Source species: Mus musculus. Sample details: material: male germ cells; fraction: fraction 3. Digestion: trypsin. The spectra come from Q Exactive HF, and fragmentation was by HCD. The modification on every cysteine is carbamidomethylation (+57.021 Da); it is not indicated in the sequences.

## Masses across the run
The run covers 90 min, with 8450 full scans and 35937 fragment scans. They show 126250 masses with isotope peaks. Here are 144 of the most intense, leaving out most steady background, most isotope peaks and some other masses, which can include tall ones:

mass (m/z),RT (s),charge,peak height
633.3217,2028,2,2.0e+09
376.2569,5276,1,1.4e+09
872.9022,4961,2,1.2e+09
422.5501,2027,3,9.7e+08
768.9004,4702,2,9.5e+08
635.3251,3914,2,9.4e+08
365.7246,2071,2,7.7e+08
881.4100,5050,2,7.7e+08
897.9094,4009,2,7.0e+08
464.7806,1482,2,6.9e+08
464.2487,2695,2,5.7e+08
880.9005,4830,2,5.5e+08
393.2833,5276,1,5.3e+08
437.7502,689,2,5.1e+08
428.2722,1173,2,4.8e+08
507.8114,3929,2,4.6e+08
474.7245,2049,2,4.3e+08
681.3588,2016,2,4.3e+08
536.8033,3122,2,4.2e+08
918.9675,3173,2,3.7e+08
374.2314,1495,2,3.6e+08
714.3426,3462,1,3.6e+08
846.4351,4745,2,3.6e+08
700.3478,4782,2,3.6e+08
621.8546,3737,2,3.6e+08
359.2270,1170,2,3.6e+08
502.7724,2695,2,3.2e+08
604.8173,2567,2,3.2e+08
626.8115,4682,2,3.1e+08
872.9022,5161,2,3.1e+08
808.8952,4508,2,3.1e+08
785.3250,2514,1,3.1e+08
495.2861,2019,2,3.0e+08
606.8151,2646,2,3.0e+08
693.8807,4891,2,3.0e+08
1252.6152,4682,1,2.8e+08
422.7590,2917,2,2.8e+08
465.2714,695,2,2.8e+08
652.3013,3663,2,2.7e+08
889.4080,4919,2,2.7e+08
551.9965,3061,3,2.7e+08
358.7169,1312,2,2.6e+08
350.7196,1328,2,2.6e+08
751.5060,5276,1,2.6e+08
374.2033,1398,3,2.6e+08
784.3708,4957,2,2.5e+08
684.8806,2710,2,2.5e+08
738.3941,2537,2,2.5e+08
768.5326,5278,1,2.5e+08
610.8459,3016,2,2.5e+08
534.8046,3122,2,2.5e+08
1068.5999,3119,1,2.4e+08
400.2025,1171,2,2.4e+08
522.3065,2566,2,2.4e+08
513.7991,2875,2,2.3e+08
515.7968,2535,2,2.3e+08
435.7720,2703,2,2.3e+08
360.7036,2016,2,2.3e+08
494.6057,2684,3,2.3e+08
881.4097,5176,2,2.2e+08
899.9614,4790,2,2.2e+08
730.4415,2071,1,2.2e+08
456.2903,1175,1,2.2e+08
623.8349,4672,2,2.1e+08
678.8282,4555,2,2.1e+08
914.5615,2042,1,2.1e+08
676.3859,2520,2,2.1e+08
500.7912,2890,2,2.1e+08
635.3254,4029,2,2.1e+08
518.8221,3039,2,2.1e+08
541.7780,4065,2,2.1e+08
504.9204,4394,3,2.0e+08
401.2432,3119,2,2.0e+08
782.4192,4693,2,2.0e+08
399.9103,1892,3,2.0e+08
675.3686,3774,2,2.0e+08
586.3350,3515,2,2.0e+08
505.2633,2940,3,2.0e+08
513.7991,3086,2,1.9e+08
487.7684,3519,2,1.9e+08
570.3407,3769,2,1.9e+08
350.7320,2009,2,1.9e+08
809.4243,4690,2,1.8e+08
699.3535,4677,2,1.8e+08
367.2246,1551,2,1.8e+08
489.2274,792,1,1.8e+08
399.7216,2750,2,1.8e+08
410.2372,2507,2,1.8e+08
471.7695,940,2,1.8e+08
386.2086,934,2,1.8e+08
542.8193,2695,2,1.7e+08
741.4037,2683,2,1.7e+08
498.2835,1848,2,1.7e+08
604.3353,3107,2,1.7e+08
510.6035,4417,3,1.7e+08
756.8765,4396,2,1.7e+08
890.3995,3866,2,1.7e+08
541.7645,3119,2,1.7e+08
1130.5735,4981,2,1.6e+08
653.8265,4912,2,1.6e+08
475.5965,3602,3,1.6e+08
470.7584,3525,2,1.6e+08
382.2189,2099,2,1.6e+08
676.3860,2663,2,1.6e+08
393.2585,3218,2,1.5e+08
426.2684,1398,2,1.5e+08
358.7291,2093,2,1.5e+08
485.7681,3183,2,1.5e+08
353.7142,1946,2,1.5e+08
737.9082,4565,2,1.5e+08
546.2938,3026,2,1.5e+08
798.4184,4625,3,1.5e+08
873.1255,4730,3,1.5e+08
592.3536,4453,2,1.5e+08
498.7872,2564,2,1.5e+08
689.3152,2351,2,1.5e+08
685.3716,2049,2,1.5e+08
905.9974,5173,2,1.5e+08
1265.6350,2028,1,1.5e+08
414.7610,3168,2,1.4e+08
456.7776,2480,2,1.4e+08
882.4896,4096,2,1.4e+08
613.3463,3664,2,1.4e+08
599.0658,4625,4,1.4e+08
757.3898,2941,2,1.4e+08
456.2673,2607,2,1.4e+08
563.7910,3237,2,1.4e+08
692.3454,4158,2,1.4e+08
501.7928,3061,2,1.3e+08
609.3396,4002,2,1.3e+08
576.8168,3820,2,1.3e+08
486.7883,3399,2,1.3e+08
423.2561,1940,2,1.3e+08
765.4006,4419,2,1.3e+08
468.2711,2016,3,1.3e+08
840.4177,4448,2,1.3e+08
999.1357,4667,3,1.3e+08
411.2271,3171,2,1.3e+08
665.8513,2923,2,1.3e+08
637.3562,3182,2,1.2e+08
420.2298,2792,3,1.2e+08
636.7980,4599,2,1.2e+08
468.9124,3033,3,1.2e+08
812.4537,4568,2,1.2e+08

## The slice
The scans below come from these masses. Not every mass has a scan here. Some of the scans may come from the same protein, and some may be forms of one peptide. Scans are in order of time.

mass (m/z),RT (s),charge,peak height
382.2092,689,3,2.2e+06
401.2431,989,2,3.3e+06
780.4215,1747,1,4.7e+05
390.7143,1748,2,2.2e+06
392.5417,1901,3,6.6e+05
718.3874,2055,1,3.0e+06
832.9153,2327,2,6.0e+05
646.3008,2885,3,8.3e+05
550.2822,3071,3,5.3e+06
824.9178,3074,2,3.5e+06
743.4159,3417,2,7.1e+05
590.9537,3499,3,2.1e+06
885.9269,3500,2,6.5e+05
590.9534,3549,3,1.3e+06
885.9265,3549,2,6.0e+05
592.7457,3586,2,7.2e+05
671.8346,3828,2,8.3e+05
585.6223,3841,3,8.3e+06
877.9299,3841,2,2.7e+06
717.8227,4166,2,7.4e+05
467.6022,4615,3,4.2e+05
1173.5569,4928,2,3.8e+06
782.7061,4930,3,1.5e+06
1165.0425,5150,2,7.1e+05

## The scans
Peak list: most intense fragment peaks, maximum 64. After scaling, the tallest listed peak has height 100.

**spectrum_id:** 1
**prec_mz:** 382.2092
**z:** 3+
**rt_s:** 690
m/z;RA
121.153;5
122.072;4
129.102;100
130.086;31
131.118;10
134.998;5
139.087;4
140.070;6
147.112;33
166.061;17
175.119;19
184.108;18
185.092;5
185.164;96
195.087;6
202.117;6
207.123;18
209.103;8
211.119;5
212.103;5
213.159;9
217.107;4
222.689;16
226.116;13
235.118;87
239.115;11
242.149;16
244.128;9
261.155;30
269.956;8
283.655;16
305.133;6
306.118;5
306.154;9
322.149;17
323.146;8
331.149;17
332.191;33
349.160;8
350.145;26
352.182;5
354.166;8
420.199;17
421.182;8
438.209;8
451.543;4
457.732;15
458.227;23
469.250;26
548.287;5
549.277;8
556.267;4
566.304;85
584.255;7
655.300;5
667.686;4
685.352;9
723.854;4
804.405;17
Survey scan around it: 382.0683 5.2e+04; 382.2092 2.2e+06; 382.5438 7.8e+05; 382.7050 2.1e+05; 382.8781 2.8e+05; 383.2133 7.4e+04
First choice: VIQTHPHANK
Assignment confidence: very strong, 99%
Source protein: Actin-histidine N-methyltransferase (Setd3, Q91WC0)
Labelled peaks: y1 = 147.112, y2 = 261.155, y3 = 332.191, y4 = 469.250, y5 = 566.304, y5^2+ = 283.655, y6^2+ = 352.182, y7 = 804.405, b2 = 213.159, y1-H2O = 129.102, y1-NH3 = 130.086, y2-NH3 = 244.128, y5-NH3 = 549.277, y8-H2O^2+ = 457.732, y8-NH3^2+ = 458.227, a2 = 185.164, int(HP-CO) = 207.123, int(HA) = 209.103, int(TH-CO) = 211.119, int(HP) = 235.118, int(TH) = 239.115, int(IQ) = 242.149, int(PHA) = 306.154, int(HAN) = 323.146, int(PHAN) = 420.199

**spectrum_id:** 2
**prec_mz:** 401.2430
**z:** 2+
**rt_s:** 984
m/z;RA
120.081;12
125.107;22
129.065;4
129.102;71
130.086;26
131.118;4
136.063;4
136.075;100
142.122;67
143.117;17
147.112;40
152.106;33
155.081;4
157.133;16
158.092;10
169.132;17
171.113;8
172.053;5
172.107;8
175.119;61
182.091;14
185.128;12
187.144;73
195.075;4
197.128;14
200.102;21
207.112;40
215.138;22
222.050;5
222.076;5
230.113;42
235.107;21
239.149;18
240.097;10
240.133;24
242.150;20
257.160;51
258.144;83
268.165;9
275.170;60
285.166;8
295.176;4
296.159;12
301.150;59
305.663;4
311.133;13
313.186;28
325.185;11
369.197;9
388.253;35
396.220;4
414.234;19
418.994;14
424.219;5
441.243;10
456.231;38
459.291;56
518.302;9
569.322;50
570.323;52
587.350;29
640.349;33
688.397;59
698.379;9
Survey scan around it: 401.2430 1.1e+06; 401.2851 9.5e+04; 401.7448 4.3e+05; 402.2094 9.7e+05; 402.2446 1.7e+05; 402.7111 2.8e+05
First choice: ITQALQK
Assignment confidence: weak, 55%
Runners-up: LTQALQK, very weak, 30%; LTQAIQK, very weak, 10%
These differ only by I and L, which have the same mass.
Source protein: F-BAR domain only protein 2 (Fcho2, Q3UQN2) (or a close relative)
Labelled peaks (first sequence): y1 = 147.112, y2 = 275.170, y3 = 388.253, y4 = 459.291, y5 = 587.350, y6 = 688.397, b2 = 215.138, b4 = 414.234, y1-H2O = 129.102, y1-NH3 = 130.086, y2-H2O = 257.160, y2-NH3 = 258.144, y5-NH3 = 570.323, b2-H2O = 197.128, b3-H2O = 325.185, b4-H2O = 396.220, a2 = 187.144, int(TQA) = 301.150, int(QAL) = 313.186, int(QALQ) = 441.243

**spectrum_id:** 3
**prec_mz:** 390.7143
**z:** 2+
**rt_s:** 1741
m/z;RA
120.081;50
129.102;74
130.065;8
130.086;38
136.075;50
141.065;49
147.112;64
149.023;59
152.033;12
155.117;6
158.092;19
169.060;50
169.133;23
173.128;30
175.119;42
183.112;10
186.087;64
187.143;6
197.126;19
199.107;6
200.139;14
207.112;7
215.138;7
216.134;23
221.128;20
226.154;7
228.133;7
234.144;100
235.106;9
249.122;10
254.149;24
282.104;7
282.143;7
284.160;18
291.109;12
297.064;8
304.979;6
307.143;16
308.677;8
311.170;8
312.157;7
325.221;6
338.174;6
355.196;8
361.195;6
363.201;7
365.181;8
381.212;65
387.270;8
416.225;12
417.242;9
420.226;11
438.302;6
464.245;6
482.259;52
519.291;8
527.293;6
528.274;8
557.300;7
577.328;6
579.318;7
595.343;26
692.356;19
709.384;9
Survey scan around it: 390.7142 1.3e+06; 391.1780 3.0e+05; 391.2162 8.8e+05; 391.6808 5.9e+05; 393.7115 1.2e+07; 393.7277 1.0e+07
First choice: ANLTFSK
Assignment confidence: very strong, 99%
Source protein: UAP56-interacting factor (Fyttd1, Q91Z49)
Labelled peaks: y1 = 147.112, y2 = 234.144, y3 = 381.212, y4 = 482.259, y5 = 595.343, y6 = 709.384, y6^2+ = 355.196, b2 = 186.087, y1-H2O = 129.102, y1-NH3 = 130.086, y2-H2O = 216.134, y3-H2O = 363.201, y4-H2O = 464.245, y5-H2O = 577.328, y6-NH3 = 692.356, b2-NH3 = 169.060, b3-NH3 = 282.143, a2 = 158.092, int(LT-CO) = 187.143, int(LT-H2O) = 197.126, int(NL-CO) = 200.139, int(FS-CO) = 207.112, int(LT) = 215.138, int(TF-CO) = 221.128, int(NL) = 228.133, int(FS) = 235.106, int(TF) = 249.122, Imm-F = 120.081

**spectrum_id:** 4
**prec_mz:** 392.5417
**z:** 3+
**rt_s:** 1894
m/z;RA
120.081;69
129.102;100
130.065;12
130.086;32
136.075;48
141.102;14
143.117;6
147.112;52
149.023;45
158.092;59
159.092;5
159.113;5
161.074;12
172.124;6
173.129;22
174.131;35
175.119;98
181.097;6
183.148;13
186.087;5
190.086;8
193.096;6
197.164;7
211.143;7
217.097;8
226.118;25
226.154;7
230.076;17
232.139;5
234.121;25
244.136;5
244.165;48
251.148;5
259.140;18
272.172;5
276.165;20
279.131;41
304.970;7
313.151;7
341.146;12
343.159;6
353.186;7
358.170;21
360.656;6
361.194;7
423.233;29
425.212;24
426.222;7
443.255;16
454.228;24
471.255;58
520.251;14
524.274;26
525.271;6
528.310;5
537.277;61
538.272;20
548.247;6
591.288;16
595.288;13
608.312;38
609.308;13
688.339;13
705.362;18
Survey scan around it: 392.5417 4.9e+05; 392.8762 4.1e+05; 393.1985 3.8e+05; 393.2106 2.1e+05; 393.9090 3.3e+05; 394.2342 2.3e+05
First choice: KNN(deam)IPANFTR
Assignment confidence: weak, 60%
Runners-up: KN(deam)NIPANFTR, weak, 40%
Localization is not certain.
Source protein: UAP56-interacting factor (Fyttd1, Q91Z49)
Labelled peaks (first sequence): y1 = 175.119, y2 = 276.165, y3 = 423.233, y4 = 537.277, y5 = 608.312, y6 = 705.362, y6^2+ = 353.186, b3 = 358.170, b4 = 471.255, y1-NH3 = 158.092, y2-NH3 = 259.140, y4-NH3 = 520.251, y5-NH3 = 591.288, y6-NH3 = 688.339, b2-NH3 = 226.118, b3-NH3 = 341.146, b4-NH3 = 454.228, int(IP-CO) = 183.148, int(AN) = 186.087, int(IP) = 211.143, int(NN(deam)) = 230.076, int(NN(deam)I) = 343.159, Imm-F = 120.081

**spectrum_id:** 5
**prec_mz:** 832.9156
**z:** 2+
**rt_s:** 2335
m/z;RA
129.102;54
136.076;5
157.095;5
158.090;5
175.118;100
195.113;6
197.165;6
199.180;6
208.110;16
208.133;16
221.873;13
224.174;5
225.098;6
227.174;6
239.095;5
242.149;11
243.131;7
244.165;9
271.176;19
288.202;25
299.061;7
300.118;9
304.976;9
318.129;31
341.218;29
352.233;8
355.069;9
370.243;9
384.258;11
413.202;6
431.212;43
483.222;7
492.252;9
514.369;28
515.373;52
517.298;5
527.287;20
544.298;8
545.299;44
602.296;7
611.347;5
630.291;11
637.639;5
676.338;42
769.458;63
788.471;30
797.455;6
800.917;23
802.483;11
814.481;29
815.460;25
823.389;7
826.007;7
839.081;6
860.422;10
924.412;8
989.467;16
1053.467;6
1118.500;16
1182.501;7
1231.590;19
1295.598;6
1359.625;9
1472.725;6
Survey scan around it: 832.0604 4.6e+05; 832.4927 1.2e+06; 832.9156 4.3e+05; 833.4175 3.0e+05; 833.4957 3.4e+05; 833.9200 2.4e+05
First choice: KLQLEETM(ox)PSPYGR
Assignment confidence: very strong, 99%
Source protein: DNA topoisomerase 2-beta (Top2b, Q64511)
Labelled peaks: y1 = 175.118, y4 = 492.252, y6 = 676.338, y8 = 924.412, y9 = 1053.467, y10 = 1182.501, y11 = 1295.598, b3 = 370.243, y1-NH3 = 158.090, y8-CH4SO = 860.422, y9-CH4SO = 989.467, y10-CH4SO = 1118.500, y11-CH4SO = 1231.590, b2-H2O = 224.174, b3-H2O = 352.233, b13-H2O = 1472.725, prec-CH4SO^2+ = 800.917, Imm-Y = 136.076

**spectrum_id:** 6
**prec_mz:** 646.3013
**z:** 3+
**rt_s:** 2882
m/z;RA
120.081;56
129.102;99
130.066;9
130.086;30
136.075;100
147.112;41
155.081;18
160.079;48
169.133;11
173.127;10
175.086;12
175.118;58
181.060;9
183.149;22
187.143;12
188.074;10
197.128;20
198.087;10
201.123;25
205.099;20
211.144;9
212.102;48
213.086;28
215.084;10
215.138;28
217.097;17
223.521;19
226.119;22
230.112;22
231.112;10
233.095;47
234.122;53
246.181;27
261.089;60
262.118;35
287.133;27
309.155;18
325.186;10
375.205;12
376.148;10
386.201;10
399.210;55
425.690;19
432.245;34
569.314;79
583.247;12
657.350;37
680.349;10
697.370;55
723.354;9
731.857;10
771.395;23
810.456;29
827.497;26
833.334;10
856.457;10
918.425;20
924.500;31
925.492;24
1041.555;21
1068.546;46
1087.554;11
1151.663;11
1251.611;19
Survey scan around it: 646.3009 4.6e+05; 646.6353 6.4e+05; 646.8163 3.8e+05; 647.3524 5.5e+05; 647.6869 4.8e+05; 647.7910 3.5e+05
First choice: no peptide assigned

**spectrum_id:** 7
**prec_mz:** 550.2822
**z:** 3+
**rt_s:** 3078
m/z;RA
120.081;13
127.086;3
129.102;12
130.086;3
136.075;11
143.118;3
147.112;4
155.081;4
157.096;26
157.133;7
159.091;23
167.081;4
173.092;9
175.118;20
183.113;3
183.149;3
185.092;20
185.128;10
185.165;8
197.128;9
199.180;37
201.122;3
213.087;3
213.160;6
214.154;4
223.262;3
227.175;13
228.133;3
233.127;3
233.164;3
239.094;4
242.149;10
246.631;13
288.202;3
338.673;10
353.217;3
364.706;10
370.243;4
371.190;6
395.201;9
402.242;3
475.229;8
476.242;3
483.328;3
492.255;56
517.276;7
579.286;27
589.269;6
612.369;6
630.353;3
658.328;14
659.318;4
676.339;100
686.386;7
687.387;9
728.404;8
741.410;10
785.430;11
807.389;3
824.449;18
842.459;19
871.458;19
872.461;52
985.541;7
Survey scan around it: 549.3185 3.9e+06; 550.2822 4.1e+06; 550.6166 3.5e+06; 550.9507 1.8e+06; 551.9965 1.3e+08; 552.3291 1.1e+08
Relative to scan 5, the neutral mass is about 15.99 Da lighter. The peaks in common include that scan's b3, y1, y4 and y6.
First choice: KLQLEETMPSPYGR
Assignment confidence: very strong, 99%
Source protein: DNA topoisomerase 2-beta (Top2b, Q64511)
Labelled peaks: y1 = 175.118, y3 = 395.201, y4 = 492.255, y4^2+ = 246.631, y5 = 579.286, y6 = 676.339, y6^2+ = 338.673, b3 = 370.243, b4 = 483.328, b5 = 612.369, b6 = 741.410, b7 = 842.459, y4-NH3 = 475.229, y6-H2O = 658.328, y6-NH3 = 659.318, b3-NH3 = 353.217, b4-H2O^2+ = 233.164, b7-H2O = 824.449, int(PS-CO) = 157.096, int(PS-H2O) = 167.081, int(PS) = 185.092, int(LQ-CO) = 214.154, int(LQ) = 242.149, int(QLE) = 371.190, Imm-Y = 136.075

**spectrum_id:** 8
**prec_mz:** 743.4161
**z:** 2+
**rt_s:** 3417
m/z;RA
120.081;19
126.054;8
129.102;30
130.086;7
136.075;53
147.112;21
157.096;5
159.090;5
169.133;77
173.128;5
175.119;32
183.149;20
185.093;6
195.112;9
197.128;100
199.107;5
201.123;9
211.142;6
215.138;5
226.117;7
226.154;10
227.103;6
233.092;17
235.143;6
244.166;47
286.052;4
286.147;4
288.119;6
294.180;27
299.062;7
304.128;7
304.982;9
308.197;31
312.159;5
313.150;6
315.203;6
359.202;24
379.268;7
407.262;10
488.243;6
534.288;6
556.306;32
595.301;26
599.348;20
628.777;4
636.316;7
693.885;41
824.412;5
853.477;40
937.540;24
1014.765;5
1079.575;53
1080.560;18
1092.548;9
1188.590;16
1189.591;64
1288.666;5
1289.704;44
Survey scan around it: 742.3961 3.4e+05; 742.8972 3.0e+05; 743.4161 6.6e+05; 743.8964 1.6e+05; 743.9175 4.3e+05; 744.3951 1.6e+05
First choice: VPPLPEPSLPSQPK
Assignment confidence: very strong, 99%
Source protein: Probable E3 ubiquitin-protein ligase HECTD2 (Hectd2, Q8CDU6)
Labelled peaks: y1 = 147.112, y2 = 244.166, y5 = 556.306, y8 = 853.477, y10 = 1079.575, y12 = 1289.704, y13^2+ = 693.885, b2 = 197.128, b3 = 294.180, b4 = 407.262, y1-H2O = 129.102, y1-NH3 = 130.086, y2-H2O = 226.154, a2 = 169.133, a4 = 379.268, int(PS-CO) = 157.096, int(SL-CO) = 173.128, int(PL-CO) = 183.149, int(PS) = 185.093, int(PP) = 195.112, int(PE-CO) = 199.107, int(SL) = 201.123, int(PL) = 211.142, int(QP) = 226.117, int(PE) = 227.103, int(PPL) = 308.197, int(PSQ) = 313.150, int(PPLPE) = 534.288

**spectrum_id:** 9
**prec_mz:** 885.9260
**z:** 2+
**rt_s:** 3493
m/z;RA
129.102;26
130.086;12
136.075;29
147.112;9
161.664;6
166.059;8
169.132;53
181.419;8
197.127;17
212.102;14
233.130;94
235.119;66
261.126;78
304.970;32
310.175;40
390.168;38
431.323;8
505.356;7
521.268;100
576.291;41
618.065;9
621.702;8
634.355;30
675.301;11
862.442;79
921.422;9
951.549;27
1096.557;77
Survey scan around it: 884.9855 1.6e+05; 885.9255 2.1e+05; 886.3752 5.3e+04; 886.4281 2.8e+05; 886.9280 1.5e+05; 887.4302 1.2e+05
First choice: M(ox)LEGLDPHPMLPNYK
Assignment confidence: very strong, 99%
Source protein: DNA topoisomerase 2-beta (Top2b, Q64511)
Labelled peaks: y1 = 147.112, y2 = 310.175, y4 = 521.268, y5 = 634.355, y7 = 862.442, y9 = 1096.557, b2 = 261.126, b3 = 390.168, b6 = 675.301, y1-H2O = 129.102, y1-NH3 = 130.086, b2-CH4SO = 197.127, a2 = 233.130, int(PN) = 212.102, int(PH) = 235.119, int(PHPML) = 576.291, Imm-Y = 136.075

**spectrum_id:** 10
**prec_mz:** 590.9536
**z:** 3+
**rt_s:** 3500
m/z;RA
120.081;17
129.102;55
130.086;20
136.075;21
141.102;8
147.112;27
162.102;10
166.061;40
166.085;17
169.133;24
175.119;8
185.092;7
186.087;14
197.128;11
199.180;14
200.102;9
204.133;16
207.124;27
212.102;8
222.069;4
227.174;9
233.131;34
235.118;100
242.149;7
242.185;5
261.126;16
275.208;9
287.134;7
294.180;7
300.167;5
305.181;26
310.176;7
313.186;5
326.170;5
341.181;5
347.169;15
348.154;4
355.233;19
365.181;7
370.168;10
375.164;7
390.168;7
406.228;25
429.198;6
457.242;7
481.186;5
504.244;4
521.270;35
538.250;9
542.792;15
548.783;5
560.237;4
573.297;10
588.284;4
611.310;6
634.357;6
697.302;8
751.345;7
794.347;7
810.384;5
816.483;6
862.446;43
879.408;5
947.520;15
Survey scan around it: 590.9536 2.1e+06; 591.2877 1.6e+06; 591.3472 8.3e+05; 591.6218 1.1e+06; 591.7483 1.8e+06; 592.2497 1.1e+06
The same neutral mass as scan 9, in a different charge state and at about the same time. Recurring here: scan 9's b2, b3, y1, y2, y4, y5 and y7.
First choice: M(ox)LEGLDPHPMLPNYK
Assignment confidence: very strong, 99%
Source protein: DNA topoisomerase 2-beta (Top2b, Q64511)
Labelled peaks: y1 = 147.112, y2 = 310.176, y4 = 521.270, y5 = 634.357, y7 = 862.446, y9^2+ = 548.783, b2 = 261.126, b3 = 390.168, y1-H2O = 129.102, y1-NH3 = 130.086, y4-NH3 = 504.244, b2-CH4SO = 197.128, b3-CH4SO = 326.170, a2 = 233.131, int(PNY) = 375.164, Imm-Y = 136.075
Looks chimeric with: GDMQYMYFK, charge 2, m/z 591.75; its peaks: y2 = 294.180, y3 = 457.242, y4 = 588.284, y5 = 751.345, y6 = 879.408

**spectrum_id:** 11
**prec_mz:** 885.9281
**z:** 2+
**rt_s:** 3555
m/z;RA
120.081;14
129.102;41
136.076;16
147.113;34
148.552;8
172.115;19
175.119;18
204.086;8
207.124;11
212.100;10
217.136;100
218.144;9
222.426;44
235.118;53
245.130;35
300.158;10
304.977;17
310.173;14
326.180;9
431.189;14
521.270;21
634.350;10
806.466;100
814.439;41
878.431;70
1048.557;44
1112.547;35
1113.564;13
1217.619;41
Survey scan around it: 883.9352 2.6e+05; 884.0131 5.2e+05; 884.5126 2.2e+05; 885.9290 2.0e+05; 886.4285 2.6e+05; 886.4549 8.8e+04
The same neutral mass as scan 10, at another charge. A modification may sit on another residue here, which would move the fragments between the two sites. Shared peaks include scan 10's y1, y2, y4 and y5.
First choice: MLEGLDPHPM(ox)LPNYK
Assignment confidence: very strong, 99%
Source protein: DNA topoisomerase 2-beta (Top2b, Q64511)
Labelled peaks: y1 = 147.113, y2 = 310.173, y4 = 521.270, y5 = 634.350, y7 = 878.431, y9 = 1112.547, b2 = 245.130, b4 = 431.189, y1-H2O = 129.102, y7-CH4SO = 814.439, a2 = 217.136, int(PH-CO) = 207.124, int(PN) = 212.100, int(PH) = 235.118, Imm-Y = 136.076

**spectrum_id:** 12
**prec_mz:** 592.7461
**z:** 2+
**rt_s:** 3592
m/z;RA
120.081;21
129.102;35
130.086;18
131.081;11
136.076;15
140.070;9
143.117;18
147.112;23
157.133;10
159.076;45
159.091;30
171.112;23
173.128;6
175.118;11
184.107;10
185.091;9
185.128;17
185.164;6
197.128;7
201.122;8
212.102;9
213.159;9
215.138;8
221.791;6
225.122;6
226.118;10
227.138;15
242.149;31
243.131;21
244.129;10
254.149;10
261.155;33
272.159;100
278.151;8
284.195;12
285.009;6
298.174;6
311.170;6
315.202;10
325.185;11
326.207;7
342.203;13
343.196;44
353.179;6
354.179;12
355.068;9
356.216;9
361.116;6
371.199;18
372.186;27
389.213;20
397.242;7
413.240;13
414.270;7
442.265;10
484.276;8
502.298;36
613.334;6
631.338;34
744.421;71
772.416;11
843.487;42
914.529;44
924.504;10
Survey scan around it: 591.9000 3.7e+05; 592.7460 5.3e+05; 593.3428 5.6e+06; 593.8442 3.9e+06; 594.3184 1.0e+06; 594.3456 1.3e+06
First choice: AATGACMTCNK
Assignment confidence: very weak, 20%
Runners-up: QTWMN(deam)NMMK, very weak, 10%; QTWMNN(deam)MMK, very weak, 10%
Labelled peaks (first sequence): y1 = 147.112, y2 = 261.155, b3 = 244.129, b5 = 372.186, y1-H2O = 129.102, y1-NH3 = 130.086, b3-H2O = 226.118, b5-H2O = 354.179

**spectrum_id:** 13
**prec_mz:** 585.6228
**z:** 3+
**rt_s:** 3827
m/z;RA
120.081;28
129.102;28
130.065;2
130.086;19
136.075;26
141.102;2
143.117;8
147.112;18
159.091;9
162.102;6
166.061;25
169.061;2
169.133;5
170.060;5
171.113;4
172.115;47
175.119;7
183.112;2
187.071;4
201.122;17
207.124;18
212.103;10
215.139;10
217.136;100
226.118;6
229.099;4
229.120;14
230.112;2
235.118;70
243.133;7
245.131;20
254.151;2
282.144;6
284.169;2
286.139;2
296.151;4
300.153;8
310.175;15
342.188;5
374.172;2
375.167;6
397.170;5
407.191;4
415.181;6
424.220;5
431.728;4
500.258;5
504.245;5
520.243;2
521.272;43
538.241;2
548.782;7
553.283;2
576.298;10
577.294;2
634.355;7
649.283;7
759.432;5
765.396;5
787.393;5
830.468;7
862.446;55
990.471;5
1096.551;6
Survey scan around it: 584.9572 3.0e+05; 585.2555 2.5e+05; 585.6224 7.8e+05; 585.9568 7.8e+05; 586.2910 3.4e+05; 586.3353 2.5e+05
Relative to scan 9, the neutral mass is about 15.99 Da lighter. The peaks in common include scan 9's y1, y2, y4, y5, y7 and y9. Moved by the same mass: scan 9's b2 to 245.131, b3 to 374.172.
First choice: MLEGLDPHPMLPNYK
Assignment confidence: very strong, 99%
Source protein: DNA topoisomerase 2-beta (Top2b, Q64511)
Labelled peaks: y1 = 147.112, y2 = 310.175, y3 = 424.220, y4 = 521.272, y5 = 634.355, y6 = 765.396, y7 = 862.446, y7^2+ = 431.728, y8^2+ = 500.258, y9 = 1096.551, y9^2+ = 548.782, b2 = 245.131, b3 = 374.172, b9 = 990.471, y1-H2O = 129.102, y1-NH3 = 130.086, y3-NH3 = 407.191, y4-NH3 = 504.245, a2 = 217.136, int(GL-CO) = 143.117, int(EG-H2O) = 169.061, int(GL) = 171.113, int(EG) = 187.071, int(LD-CO) = 201.122, int(PH-CO) = 207.124, int(PN) = 212.103, int(LE-CO) = 215.139, int(PM) = 229.099, int(LD) = 229.120, int(PH) = 235.118, int(LE) = 243.133, int(LEG-H2O) = 282.144, int(GLD) = 286.139, int(LEG) = 300.153, int(PNY) = 375.167, int(EGLD) = 415.181, int(PMLPN) = 553.283, int(PHPML) = 576.298, Imm-Y = 136.075

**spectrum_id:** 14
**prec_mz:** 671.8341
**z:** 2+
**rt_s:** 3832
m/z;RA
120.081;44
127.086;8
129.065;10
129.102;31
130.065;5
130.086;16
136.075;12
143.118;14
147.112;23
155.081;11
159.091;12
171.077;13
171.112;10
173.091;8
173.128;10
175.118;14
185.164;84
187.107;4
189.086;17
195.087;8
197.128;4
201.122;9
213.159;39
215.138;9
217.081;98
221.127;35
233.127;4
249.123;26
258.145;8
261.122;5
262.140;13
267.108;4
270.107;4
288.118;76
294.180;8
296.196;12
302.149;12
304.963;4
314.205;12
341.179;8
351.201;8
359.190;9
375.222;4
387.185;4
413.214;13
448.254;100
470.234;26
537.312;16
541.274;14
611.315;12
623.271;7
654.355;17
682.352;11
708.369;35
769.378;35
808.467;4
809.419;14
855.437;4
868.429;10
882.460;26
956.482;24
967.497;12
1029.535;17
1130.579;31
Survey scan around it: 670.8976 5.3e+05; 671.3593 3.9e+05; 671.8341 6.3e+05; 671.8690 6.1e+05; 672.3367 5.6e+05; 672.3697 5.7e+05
First choice: TDAVFTPYPGFK
Assignment confidence: very strong, 99%
Source protein: MAP3K12-binding inhibitory protein 1 (Mbip, Q99LQ1)
Labelled peaks: y1 = 147.112, y2 = 294.180, y3 = 351.201, y4 = 448.254, y5 = 611.315, y6 = 708.369, y7 = 809.419, y8 = 956.482, b2 = 217.081, b3 = 288.118, b4 = 387.185, y1-H2O = 129.102, y1-NH3 = 130.086, y8-NH3^2+ = 470.234, b3-H2O = 270.107, a2 = 189.086, a4 = 359.190, int(PG-CO) = 127.086, int(AV-CO) = 143.118, int(PG) = 155.081, int(AV) = 171.112, int(FT-CO) = 221.127, int(PY-CO) = 233.127, int(FT) = 249.123, int(PY) = 261.122, int(PGF) = 302.149, Imm-F = 120.081, Imm-Y = 136.075
Looks chimeric with: VITFIDLAGHEK, charge 2, m/z 671.87; its peaks: b2 = 213.159, b3 = 314.205, y3 = 413.214, y5 = 541.274, y6 = 654.355, y7 = 769.378, y8 = 882.460, y9 = 1029.535, y10 = 1130.579

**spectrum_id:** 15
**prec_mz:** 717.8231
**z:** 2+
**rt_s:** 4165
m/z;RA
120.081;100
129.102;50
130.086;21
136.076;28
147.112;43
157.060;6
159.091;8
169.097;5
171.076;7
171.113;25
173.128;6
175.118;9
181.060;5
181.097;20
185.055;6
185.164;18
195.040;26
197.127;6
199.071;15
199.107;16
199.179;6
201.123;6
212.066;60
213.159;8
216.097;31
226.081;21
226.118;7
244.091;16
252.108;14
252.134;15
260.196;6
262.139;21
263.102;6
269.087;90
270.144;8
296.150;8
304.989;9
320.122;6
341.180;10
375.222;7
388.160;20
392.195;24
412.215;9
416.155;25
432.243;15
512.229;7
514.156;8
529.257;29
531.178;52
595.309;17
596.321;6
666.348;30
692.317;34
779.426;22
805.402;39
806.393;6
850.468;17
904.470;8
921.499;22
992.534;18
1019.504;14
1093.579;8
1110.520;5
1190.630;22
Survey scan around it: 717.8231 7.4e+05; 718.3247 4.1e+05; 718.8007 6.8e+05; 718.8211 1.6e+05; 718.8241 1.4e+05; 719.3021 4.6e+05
First choice: N(-nh3)NGFDVLYHNMK
Assignment confidence: very weak, 35%
Runners-up: NN(-nh3)GFDVLYHNMK, very weak, 35%
Localization is not certain.
Source protein: F-BAR domain only protein 2 (Fcho2, Q3UQN2), if the peptide is right
Labelled peaks (first sequence): y1 = 147.112, y3 = 392.195, y4 = 529.257, y5 = 692.317, y6 = 805.402, y7 = 904.470, y8 = 1019.504, b2 = 212.066, b3 = 269.087, b4 = 416.155, b5 = 531.178, y1-H2O = 129.102, y1-NH3 = 130.086, y4-NH3 = 512.229, b2-NH3 = 195.040, b5-NH3 = 514.156, a4 = 388.160, int(VL-CO) = 185.164, int(VL) = 213.159, int(HN) = 252.108, int(FD) = 263.102, int(GFD) = 320.122, Imm-F = 120.081, Imm-Y = 136.076

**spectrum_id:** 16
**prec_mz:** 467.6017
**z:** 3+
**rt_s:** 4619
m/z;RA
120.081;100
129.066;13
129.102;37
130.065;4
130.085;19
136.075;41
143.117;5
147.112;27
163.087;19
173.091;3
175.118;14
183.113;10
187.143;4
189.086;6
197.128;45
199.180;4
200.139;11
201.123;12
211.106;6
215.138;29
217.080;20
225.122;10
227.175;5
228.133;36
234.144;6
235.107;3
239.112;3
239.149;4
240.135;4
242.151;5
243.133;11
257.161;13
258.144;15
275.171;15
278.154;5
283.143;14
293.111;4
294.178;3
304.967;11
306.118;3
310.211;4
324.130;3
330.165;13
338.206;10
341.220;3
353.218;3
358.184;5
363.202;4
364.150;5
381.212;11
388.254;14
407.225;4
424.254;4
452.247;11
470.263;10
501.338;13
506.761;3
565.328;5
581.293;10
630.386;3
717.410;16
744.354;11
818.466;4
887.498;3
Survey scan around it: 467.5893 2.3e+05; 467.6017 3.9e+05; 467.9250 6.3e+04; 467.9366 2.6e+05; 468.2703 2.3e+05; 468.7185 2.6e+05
First choice: EILNLTSELLQK
Assignment confidence: very strong, 99%
Source protein: Actin-histidine N-methyltransferase (Setd3, Q91WC0)
Labelled peaks: y1 = 147.112, y2 = 275.171, y3 = 388.254, y4 = 501.338, y5 = 630.386, y6 = 717.410, y7 = 818.466, b2 = 243.133, b4 = 470.263, y1-H2O = 129.102, y1-NH3 = 130.085, y2-H2O = 257.161, y2-NH3 = 258.144, b2-H2O = 225.122, b3-H2O = 338.206, b4-H2O = 452.247, b5-H2O = 565.328, a2 = 215.138, int(SEL) = 330.165, int(ILN) = 341.220

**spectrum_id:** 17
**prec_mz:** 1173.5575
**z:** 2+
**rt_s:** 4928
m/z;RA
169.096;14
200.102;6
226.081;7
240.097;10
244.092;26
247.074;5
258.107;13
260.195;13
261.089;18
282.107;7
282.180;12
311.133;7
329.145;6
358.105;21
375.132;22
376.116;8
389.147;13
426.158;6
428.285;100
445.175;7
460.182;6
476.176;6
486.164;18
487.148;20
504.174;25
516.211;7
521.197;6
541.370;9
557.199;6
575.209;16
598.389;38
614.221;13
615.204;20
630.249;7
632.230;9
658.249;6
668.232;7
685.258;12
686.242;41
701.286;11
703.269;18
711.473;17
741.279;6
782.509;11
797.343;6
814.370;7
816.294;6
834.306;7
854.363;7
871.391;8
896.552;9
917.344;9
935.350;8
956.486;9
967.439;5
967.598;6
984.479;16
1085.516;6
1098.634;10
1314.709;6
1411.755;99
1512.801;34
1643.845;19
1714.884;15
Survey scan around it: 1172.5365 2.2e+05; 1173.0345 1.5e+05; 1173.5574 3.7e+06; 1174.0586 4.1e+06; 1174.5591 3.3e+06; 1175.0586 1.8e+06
First choice: QDMEQAMTPSEMANALGLPALK
Assignment confidence: very strong, 99%
Source protein: ADP-ribosylation factor-like protein 1 (Arl1, P61211)
Labelled peaks: y2 = 260.195, y4 = 428.285, y5 = 541.370, y6 = 598.389, y7 = 711.473, y8 = 782.509, y9 = 896.552, y10 = 967.598, y11 = 1098.634, y13 = 1314.709, y14 = 1411.755, y15 = 1512.801, y16 = 1643.845, y17 = 1714.884, b2 = 244.092, b3 = 375.132, b4 = 504.174, b5 = 632.230, b6 = 703.269, b7 = 834.306, b8 = 935.350, b2-H2O = 226.081, b3-NH3 = 358.105, b4-H2O = 486.164, b4-NH3 = 487.148, b5-H2O = 614.221, b5-NH3 = 615.204, b6-H2O = 685.258, b6-NH3 = 686.242, b7-H2O = 816.294, b8-H2O = 917.344, a4 = 476.176, int(PA) = 169.096, int(QA) = 200.102, int(EQ-H2O) = 240.097, int(DM) = 247.074, int(EQ) = 258.107, int(ME) = 261.089, int(LPA) = 282.180, int(EQA-H2O) = 311.133, int(EQA) = 329.145, int(DME) = 376.116, int(MEQ) = 389.147, int(PSEM) = 445.175, int(MEQA) = 460.182, int(PSEMA) = 516.211, int(PSEMAN) = 630.249

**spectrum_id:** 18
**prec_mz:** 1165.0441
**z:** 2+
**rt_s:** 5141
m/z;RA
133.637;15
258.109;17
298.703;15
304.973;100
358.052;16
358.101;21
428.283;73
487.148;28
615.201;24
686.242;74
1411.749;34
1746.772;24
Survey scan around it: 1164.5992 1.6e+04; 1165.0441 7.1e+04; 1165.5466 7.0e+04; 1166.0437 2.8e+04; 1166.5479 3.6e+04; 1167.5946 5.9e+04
Compared with scan 17, this peptide measures about 17.03 Da lighter. Recurring here: that scan's y4 and y14. Shifted by that mass: scan 17's b3 to 358.101, b4 to 487.148, b5 to 615.201, b6 to 686.242.
First choice: (pyro)-QDMEQAMTPSEMANALGLPALK
Assignment confidence: strong, 90%
Source protein: ADP-ribosylation factor-like protein 1 (Arl1, P61211)
Labelled peaks: y4 = 428.283, y14 = 1411.749, b3 = 358.101, b4 = 487.148, b5 = 615.201, b6 = 686.242

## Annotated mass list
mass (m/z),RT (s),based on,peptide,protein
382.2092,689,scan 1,VIQTHPHANK,Setd3
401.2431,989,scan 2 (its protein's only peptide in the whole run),ITQALQK (I or L uncertain),Fcho2 (or a close relative) (rests on one peptide)
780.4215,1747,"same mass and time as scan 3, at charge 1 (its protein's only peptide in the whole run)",ANLTFSK,Fyttd1 (rests on one peptide)
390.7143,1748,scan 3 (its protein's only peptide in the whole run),ANLTFSK,Fyttd1 (rests on one peptide)
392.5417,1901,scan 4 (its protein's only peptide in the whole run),KNN(deam)IPANFTR (site uncertain),Fyttd1 (rests on one peptide)
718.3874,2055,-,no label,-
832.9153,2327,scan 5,KLQLEETM(ox)PSPYGR,Top2b
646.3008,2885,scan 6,no label,-
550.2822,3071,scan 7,KLQLEETMPSPYGR,Top2b
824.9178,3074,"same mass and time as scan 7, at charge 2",KLQLEETMPSPYGR,Top2b
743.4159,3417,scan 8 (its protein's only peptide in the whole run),VPPLPEPSLPSQPK,Hectd2 (rests on one peptide)
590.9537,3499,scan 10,M(ox)LEGLDPHPMLPNYK,Top2b
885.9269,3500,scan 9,M(ox)LEGLDPHPMLPNYK,Top2b
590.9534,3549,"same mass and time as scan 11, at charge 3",MLEGLDPHPM(ox)LPNYK,Top2b
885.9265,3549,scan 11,MLEGLDPHPM(ox)LPNYK,Top2b
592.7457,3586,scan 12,AATGACMTCNK (only a guess),-
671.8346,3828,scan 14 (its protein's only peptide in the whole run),TDAVFTPYPGFK,Mbip (rests on one peptide)
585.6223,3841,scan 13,MLEGLDPHPMLPNYK,Top2b
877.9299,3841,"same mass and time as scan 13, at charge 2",MLEGLDPHPMLPNYK,Top2b
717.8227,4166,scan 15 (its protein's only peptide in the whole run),N(-nh3)NGFDVLYHNMK (only a guess),"Fcho2, if the peptide is right (rests on one peptide)"
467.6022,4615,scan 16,EILNLTSELLQK,Setd3
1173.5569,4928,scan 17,QDMEQAMTPSEMANALGLPALK,Arl1
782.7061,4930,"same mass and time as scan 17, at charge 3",QDMEQAMTPSEMANALGLPALK,Arl1
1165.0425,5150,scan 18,(pyro)-QDMEQAMTPSEMANALGLPALK,Arl1

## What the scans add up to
- Scans 1 and 16: 2 peptides of Actin-histidine N-methyltransferase (Setd3, Q91WC0). These scans cover residues 24-35 and 223-232 of its 594 residues.
- Scans 3 and 4: 2 peptides of UAP56-interacting factor (Fyttd1, Q91Z49). These scans cover residues 165-174 and 302-308 of its 317 residues.
- Scans 5, 7, 9, 10, 11 and 13: 2 peptides of DNA topoisomerase 2-beta (Top2b, Q64511). These scans cover residues 888-902 and 1215-1228 of its 1612 residues.